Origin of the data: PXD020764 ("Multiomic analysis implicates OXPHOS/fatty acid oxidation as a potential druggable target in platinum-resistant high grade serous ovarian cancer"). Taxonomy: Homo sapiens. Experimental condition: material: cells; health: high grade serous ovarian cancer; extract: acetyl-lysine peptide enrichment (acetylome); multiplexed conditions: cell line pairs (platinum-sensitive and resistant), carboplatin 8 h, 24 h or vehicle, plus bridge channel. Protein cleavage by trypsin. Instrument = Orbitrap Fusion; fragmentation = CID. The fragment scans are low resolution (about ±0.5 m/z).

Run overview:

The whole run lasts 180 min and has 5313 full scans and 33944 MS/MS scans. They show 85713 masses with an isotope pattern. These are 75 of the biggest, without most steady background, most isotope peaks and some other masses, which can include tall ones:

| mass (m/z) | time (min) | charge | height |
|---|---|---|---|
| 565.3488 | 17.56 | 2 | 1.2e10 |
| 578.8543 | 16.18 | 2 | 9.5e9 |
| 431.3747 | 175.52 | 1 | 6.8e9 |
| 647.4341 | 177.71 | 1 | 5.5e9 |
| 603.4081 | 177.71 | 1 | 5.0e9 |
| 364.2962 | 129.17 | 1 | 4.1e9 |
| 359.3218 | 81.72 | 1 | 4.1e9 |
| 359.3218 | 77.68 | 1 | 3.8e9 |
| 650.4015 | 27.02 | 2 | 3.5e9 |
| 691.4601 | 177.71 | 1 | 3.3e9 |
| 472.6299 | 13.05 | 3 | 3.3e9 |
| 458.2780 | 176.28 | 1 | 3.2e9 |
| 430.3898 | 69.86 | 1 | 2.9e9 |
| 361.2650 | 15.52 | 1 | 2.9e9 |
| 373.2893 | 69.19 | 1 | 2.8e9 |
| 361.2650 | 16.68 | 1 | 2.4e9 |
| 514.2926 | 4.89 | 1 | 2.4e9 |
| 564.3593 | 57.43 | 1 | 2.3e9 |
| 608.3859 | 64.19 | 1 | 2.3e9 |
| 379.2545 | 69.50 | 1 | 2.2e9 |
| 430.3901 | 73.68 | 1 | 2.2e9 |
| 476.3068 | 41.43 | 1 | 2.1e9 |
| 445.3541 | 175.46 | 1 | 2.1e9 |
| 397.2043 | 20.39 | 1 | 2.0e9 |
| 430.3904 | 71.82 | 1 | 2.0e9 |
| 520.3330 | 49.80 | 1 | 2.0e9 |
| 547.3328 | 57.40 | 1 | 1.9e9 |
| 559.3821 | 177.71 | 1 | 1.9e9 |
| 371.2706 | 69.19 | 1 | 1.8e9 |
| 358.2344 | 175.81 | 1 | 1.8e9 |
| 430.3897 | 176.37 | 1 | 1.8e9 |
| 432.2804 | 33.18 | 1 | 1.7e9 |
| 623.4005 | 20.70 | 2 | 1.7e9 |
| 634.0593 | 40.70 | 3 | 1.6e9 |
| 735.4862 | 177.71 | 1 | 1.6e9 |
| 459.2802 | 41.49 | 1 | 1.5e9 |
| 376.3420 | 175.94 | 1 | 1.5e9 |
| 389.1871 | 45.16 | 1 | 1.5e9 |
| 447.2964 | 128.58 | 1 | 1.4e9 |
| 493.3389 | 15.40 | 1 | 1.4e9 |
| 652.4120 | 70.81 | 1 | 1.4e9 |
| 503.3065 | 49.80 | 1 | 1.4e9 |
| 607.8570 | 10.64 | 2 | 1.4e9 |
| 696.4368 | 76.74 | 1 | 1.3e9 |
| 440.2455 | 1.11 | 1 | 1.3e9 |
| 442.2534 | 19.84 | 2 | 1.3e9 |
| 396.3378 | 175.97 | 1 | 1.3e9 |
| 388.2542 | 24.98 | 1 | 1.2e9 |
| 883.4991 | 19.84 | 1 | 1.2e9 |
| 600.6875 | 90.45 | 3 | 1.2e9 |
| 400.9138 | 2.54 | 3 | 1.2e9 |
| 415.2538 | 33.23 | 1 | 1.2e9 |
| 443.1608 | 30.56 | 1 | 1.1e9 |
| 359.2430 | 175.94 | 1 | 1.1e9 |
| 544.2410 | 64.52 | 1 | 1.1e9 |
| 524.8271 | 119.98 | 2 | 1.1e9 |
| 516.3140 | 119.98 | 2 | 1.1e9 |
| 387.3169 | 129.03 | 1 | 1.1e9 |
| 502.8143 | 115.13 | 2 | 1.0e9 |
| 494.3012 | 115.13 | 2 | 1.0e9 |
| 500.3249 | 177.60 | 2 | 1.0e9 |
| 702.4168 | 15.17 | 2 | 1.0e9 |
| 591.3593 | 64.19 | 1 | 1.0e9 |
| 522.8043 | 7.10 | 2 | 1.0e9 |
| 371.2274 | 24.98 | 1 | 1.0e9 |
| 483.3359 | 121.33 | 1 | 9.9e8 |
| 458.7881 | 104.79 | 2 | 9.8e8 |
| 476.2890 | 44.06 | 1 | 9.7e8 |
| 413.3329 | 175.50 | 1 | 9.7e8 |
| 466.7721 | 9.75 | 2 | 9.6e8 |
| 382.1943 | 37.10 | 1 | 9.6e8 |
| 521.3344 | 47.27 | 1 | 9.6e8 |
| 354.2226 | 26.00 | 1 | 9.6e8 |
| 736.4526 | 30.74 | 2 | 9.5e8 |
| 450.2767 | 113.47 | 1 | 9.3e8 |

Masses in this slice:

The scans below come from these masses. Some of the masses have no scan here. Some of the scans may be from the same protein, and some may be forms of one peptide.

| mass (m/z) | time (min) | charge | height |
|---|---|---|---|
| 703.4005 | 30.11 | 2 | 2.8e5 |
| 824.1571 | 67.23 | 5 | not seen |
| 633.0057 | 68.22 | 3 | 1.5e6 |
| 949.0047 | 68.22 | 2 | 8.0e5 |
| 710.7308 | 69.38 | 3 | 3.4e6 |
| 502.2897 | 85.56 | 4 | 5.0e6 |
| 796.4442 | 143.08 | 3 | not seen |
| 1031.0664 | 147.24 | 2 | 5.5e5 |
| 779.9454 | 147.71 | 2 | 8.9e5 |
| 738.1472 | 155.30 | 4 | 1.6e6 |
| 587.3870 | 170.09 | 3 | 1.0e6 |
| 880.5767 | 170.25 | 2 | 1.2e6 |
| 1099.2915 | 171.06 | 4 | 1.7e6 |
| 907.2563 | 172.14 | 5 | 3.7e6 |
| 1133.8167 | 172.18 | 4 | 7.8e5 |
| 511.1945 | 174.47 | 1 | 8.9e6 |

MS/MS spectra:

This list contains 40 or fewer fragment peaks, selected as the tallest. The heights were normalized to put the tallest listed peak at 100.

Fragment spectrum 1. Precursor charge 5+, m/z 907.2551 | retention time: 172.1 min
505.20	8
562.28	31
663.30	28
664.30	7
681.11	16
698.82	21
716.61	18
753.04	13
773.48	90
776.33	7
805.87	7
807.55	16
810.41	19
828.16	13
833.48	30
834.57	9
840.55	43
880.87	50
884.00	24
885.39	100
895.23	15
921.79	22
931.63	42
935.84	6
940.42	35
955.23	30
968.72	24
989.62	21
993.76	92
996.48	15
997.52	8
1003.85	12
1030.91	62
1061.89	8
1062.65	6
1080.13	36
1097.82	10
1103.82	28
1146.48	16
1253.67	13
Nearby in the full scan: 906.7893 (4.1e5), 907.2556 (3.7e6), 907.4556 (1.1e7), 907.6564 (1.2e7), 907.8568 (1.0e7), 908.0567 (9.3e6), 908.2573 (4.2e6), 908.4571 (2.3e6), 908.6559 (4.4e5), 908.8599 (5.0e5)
Assignment: (tmt)-RC(cam)PHPLTFDVNNPLHLDYVMAAANLFAQTYGLTGSQDR (prob. 90%)
Peak labels:
b25^3 1030.91
b22^3 931.63
y5 562.28
y8 833.48
b23^3 955.23
y6 663.30
b20^3 884.00
y27^3 989.62
y9 996.48
y8 13C 834.57
y9 13C 997.52
y4 505.20
y6 13C 664.30
y7 776.33

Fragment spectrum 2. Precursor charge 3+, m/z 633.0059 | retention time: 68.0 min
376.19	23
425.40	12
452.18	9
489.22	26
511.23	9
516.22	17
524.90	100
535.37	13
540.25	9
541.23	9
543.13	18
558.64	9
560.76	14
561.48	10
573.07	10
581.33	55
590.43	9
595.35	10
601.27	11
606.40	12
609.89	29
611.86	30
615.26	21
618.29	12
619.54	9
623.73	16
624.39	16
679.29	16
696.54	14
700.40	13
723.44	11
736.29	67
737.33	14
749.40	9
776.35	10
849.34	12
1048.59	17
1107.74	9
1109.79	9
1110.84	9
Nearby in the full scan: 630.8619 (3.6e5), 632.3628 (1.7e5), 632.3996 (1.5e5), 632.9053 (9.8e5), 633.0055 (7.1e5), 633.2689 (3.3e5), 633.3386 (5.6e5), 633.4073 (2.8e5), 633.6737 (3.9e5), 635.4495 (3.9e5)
Assignment: (tmt)-EVLEYNAIGGK(ac)YNR (prob. 90%)
Peak labels:
b7^2 524.90
y6 736.29
b8^2 581.33
b9^2 609.89
b7 1048.59
y5 679.29
y6 13C 737.33
b4 700.40
y7^2 425.40
y7 849.34
b11^2 723.44
y3 452.18

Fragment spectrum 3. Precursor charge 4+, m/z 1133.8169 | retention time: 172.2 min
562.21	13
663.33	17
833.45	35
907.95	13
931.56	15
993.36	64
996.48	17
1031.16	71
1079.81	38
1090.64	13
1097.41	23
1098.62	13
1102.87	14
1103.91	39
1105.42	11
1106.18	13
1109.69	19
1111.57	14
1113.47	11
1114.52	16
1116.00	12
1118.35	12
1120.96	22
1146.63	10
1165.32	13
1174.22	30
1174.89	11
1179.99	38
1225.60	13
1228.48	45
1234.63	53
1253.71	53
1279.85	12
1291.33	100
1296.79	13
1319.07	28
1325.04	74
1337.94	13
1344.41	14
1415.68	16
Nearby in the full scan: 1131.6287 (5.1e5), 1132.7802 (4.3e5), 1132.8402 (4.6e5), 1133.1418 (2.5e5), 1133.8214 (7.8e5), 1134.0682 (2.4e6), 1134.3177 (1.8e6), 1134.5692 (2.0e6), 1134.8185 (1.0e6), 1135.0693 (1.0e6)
Same neutral mass as scan 1, at another charge and at about the same time. Shared peaks include scan 1's y5, y6, y8 and y9.
Assignment: (tmt)-RC(cam)PHPLTFDVNNPLHLDYVMAAANLFAQTYGLTGSQDR (prob. 90%)
Peak labels:
b26^3 1079.81
b29^3 1179.99
y8 833.45
y9 996.48
y6 663.33
y5 562.21
y11 1225.60

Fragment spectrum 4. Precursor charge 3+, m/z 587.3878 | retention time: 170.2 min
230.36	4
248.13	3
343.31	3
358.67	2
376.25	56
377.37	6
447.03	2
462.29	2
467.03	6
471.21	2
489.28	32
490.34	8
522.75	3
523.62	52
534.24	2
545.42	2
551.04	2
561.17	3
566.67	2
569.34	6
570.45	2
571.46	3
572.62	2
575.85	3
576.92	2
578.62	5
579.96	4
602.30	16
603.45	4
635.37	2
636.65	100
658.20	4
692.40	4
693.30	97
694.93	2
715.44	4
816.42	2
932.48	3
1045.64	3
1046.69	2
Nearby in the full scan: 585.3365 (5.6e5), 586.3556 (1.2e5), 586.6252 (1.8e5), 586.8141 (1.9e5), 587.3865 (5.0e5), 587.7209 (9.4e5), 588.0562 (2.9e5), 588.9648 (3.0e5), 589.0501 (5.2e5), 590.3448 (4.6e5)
Assignment: (tmt)-IIGNSAFLLILK(tmt) (prob. 99%)
Peak labels:
b10^2 636.65
b11^2 693.30
y1 376.25
b8^2 or y7^2 523.62
y2 489.28
y3 602.30
y2 13C 490.34
y1 13C 377.37
y3 13C 603.45
b9^2 579.96
y4 715.44
b8 1045.64
b7 932.48
b1 343.31
y2-H2O 471.21

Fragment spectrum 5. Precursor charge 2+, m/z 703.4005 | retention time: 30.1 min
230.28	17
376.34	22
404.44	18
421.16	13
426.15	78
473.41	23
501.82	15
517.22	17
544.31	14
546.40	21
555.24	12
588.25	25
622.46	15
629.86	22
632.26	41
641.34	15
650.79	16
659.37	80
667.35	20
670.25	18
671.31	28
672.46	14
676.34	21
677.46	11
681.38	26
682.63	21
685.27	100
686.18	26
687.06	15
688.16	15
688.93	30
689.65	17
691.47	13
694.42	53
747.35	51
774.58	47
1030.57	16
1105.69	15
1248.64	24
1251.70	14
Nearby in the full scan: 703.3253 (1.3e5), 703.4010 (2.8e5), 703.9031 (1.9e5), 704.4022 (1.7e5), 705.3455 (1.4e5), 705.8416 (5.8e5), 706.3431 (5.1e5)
Assignment: (tmt)-ASEDDIK(ac)K(tmt) (prob. 99%)
Peak labels:
y3 659.37
precursor-H2O^2 694.42
b5 747.35
y4 774.58
b4 632.26
y1 376.34
y2 546.40
b3 517.22
b7 1030.57
y3-H2O 641.34
y7 1105.69

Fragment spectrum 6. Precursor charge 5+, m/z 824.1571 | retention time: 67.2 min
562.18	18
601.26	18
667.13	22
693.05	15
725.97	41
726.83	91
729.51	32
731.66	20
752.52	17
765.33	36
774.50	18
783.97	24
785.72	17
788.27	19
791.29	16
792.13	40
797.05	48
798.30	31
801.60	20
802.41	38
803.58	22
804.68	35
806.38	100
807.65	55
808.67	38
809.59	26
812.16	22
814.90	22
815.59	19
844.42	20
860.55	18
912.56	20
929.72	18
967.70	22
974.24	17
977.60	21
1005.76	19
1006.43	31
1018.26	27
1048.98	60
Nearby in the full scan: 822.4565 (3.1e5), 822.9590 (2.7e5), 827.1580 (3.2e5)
Assignment: (tmt)-EEIQDEEDDDDYVEEGEEEEEEEEGGLRGEK(tmt) (prob. 90%)
Peak labels:
y25^3 1048.98
y18^3 765.33
b4 729.51
y19^3 798.30
y16^2 1018.26
y10^2 or b9^2 667.13
y23^3 967.70
b5 844.42
y11^2 731.66
y13^2 860.55
b3 601.26
y3 562.18

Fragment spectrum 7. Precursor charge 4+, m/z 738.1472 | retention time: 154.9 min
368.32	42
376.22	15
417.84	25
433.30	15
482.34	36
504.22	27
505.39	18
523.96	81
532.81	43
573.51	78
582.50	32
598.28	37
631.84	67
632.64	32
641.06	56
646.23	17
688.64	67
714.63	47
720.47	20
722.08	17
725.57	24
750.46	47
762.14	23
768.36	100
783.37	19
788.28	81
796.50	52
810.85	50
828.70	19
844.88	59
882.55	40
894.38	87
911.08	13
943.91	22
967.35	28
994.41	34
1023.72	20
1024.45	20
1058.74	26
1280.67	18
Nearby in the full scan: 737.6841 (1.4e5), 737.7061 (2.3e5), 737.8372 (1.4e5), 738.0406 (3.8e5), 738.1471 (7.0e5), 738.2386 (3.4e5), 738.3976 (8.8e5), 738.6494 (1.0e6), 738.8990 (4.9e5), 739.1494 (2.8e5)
Assignment: (tmt)-TVPAHVETVVLFFPDVWHC(cam)LPTR (prob. 99%)
Peak labels:
y14^2 894.38
y12^2 788.28
b10^2 631.84
b11^2 688.64
y13^2 844.88
y10^2 641.06
y11^2 714.63
b8^2 532.81
b5^2 368.32
b4 598.28
b7^2 482.34
y16^2 994.41
b9^2 582.50
y17^2 1058.74
b6^2 417.84
b12^2 762.14
y15^2 943.91
y6 783.37
y10 1280.67
y5 646.23

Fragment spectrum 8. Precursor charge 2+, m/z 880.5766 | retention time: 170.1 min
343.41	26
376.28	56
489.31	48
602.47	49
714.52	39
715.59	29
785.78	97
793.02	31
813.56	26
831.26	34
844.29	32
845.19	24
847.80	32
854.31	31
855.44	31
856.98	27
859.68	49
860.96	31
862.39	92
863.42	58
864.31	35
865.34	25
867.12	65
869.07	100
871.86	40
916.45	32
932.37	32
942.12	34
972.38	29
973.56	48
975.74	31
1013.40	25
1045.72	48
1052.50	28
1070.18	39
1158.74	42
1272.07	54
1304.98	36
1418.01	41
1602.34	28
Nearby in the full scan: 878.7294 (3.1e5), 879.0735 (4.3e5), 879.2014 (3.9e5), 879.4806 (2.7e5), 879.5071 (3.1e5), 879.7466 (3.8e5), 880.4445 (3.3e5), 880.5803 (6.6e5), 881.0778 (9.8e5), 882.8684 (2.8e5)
Same neutral mass as scan 4, at another charge and at about the same time. Shared peaks include scan 4's b1, b8, y1, y2 and y3.
Assignment: (tmt)-IIGNSAFLLILK(tmt) (prob. 99%)
Peak labels:
y1 376.28
y3 602.47
b8 1045.72
y2 489.31
b9 1158.74
y11 1418.01
precursor-H2O^2 871.86
b5 714.52
y10 1304.98
y6 975.74
b1 343.41

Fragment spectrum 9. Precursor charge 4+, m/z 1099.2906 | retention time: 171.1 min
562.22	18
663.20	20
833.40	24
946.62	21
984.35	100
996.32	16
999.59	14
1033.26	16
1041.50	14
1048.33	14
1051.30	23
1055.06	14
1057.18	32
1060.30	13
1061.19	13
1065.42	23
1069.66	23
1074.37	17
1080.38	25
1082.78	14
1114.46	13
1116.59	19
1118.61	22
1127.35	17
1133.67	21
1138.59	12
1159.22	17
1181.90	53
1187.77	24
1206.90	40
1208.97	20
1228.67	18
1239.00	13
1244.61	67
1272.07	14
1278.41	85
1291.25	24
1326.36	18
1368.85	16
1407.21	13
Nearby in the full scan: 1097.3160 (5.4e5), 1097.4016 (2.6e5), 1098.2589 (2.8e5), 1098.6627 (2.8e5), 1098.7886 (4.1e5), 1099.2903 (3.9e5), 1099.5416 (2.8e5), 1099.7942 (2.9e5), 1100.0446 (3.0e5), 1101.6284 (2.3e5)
Assignment: (tmt)-C(cam)PHPLTFDVNNPLHLDYVM(ox)AAANLFAQTYGLTGSQDR as its M+2 isotope (prob. 60%); else (tmt)-C(cam)PHPLTFDVN(deam)NPLHLDYVM(ox)AAANLFAQTYGLTGSQDR as its M+1 isotope (prob. 10%); else (tmt)-C(cam)PHPLTFDVNN(deam)PLHLDYVM(ox)AAANLFAQTYGLTGSQDR as its M+1 isotope (prob. 10%); else something unlisted (prob. 20%)
Peak labels for the first candidate:
b18^2 1181.90
y10-NH3 1080.38
y8 833.40
y20^2 1065.42
y6 663.20
y5 562.22
b21^2 1326.36
y9 996.32

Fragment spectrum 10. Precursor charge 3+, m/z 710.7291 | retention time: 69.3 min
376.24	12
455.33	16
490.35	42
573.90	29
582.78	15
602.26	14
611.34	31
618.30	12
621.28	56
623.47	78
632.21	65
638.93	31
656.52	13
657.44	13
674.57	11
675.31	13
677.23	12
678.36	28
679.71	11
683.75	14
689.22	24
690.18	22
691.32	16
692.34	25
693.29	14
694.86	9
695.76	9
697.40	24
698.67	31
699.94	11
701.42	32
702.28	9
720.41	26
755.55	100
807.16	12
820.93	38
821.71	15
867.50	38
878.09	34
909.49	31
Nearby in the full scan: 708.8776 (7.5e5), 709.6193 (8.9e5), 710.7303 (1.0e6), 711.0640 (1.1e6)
Assignment: (tmt)-HVGK(ac)TDPGTVFVMNK(tmt) (prob. 99%)
Peak labels:
b12^2 755.55
b10-H2O^2 623.47
b10^2 632.21
y3 621.28
y2 490.35
y5 867.50
b13^2 820.93
b14^2 878.09
b6 909.49
y9^2 611.34
b9-H2O^2 573.90
y4 720.41
b6^2 455.33
b9^2 582.78
y1 376.24

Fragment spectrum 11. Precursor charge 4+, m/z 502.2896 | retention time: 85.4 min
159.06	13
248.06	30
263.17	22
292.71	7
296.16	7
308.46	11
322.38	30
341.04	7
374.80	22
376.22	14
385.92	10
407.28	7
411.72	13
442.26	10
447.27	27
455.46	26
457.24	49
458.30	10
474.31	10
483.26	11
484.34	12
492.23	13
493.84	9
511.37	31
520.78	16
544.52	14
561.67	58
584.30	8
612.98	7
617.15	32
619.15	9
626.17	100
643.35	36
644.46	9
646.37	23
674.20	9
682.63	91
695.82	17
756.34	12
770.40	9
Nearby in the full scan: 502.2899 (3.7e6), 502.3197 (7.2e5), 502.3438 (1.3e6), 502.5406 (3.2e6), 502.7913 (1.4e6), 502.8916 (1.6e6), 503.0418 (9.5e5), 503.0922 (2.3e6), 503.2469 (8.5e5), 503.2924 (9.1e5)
Assignment: (tmt)-NIWLETHIWHAK(tmt) (prob. 99%)
Peak labels:
y8^2 626.17
y9^2 682.63
y7^2 561.67
b2 457.24
b3 643.35
b3^2 322.38
y2 447.27
y9^3 455.46
y7^3 374.80
b10^3 520.78
b11^3 544.52
y1 376.22
imm(W) 159.06
b4 756.34
y5^2 442.26
b2 13C 458.30
y4^2 385.92
y4 770.40
b8^2 619.15
b6^2 493.84
b3 13C 644.46
y3 584.30
y3^2 292.71
y6^3 341.04

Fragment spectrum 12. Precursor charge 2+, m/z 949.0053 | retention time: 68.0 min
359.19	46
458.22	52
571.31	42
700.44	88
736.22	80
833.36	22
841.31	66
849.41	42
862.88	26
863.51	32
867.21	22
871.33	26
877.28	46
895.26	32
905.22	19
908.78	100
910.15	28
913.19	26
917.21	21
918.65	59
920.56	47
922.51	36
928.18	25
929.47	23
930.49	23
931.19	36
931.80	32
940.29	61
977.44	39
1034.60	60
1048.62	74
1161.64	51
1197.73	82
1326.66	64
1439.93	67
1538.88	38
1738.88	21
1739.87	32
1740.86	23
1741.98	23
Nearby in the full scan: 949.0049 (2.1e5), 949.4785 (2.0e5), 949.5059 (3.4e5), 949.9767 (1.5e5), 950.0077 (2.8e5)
The same neutral mass as scan 2, in a different charge state and at about the same time. Recurring here: scan 2's b4, b7, y6 and y7.
Assignment: (tmt)-EVLEYNAIGGK(ac)YNR (prob. 99%)
Peak labels:
b4 700.44
y10 1197.73
y6 736.22
b7 1048.62
y12 1439.93
y11 1326.66
precursor-H2O^2 940.29
y9 1034.60
b2 458.22
b8 1161.64
y8 920.56
b1 359.19
y7 849.41
b3 571.31
b6 977.44
y13 1538.88
b5 863.51

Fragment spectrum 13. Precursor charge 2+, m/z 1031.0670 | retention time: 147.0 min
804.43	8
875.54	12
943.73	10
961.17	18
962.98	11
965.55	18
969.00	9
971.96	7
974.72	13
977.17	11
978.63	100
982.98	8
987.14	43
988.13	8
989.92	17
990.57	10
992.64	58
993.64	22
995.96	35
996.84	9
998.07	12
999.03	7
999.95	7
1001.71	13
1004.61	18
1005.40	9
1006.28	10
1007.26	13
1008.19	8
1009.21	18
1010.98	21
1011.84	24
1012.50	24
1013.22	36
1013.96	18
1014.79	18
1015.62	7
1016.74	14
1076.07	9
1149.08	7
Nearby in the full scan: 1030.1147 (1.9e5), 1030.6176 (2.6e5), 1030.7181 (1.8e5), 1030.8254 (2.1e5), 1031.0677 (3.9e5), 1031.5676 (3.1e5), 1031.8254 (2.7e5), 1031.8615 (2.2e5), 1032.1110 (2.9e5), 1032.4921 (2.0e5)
Assignment: (tmt)-DQFALAMYFIQQK(tmt) (prob. 60%); else (tmt)-PDEGGEVPVLNVSYK(tmt) (prob. 10%); else something unlisted (prob. 30%)
Peak labels for the first candidate:
b6 or y5-NH3 875.54
b5 804.43

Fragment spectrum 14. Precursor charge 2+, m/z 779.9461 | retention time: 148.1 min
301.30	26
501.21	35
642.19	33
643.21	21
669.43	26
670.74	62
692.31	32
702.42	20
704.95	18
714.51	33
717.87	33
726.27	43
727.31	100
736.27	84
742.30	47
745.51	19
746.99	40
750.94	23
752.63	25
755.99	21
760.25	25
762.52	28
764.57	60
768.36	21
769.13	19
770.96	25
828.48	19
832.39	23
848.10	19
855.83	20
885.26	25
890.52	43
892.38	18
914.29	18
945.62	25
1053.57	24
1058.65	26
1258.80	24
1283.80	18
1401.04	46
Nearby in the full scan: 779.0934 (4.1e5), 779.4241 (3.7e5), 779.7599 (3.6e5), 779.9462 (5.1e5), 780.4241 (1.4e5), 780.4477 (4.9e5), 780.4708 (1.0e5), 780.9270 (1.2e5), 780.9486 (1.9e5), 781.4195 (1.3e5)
Assignment: (tmt)-AAEILYYFALR (prob. 99%)
Peak labels:
b5 727.31
b6 890.52
b3 501.21
b1 301.30
y8 1058.65
y5 669.43
y7 945.62
precursor-H2O^2 770.96
y10 1258.80
b7 1053.57
y6 832.39

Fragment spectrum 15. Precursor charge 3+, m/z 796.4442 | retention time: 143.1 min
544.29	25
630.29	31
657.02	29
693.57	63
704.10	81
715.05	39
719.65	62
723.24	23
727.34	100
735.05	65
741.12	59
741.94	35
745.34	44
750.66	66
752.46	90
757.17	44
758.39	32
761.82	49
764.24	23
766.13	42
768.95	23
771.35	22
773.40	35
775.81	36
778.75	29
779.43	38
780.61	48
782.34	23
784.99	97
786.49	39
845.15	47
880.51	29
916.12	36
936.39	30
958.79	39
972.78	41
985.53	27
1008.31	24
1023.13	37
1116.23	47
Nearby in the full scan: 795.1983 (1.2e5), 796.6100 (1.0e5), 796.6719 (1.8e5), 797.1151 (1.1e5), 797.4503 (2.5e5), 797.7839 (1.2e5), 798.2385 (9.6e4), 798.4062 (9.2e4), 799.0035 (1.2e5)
Assignment: unknown

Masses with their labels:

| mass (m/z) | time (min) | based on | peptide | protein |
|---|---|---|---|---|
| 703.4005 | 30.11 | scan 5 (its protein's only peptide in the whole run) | (tmt)-ASEDDIK(ac)K(tmt) | ATF2 (rests on one peptide) |
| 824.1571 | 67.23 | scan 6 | (tmt)-EEIQDEEDDDDYVEEGEEEEEEEEGGLRGEK(tmt) | ANP32E |
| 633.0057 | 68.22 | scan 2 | (tmt)-EVLEYNAIGGK(ac)YNR | FDPS |
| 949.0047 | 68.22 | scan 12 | (tmt)-EVLEYNAIGGK(ac)YNR | FDPS |
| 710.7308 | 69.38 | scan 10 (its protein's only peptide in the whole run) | (tmt)-HVGK(ac)TDPGTVFVMNK(tmt) | MRPL39 (rests on one peptide) |
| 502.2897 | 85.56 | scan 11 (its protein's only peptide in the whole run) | (tmt)-NIWLETHIWHAK(tmt) | POP1 (rests on one peptide) |
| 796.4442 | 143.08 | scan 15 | unlabelled | - |
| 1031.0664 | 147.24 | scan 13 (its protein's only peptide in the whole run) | (tmt)-DQFALAMYFIQQK(tmt) (uncertain) | EPS15L1, if the peptide is right (rests on one peptide) |
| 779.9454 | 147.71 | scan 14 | (tmt)-AAEILYYFALR | MAN2A1 |
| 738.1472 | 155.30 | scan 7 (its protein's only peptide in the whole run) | (tmt)-TVPAHVETVVLFFPDVWHC(cam)LPTR | CCAR1 (rests on one peptide) |
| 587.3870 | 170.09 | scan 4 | (tmt)-IIGNSAFLLILK(tmt) | MAN2A1 |
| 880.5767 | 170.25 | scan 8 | (tmt)-IIGNSAFLLILK(tmt) | MAN2A1 |
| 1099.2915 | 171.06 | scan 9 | (tmt)-C(cam)PHPLTFDVNNPLHLDYVM(ox)AAANLFAQTYGLTGSQDR as its M+2 isotope (uncertain) | UBA1, if the peptide is right |
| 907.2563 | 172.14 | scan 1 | (tmt)-RC(cam)PHPLTFDVNNPLHLDYVMAAANLFAQTYGLTGSQDR | UBA1 |
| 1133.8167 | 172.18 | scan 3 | (tmt)-RC(cam)PHPLTFDVNNPLHLDYVMAAANLFAQTYGLTGSQDR | UBA1 |
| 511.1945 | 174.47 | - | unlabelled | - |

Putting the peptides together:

- Scans 4, 8 and 14: 2 peptides of Alpha-mannosidase 2 (MAN2A1, Q16706). These scans cover residues 527-537 and 598-609 of its 1144 residues.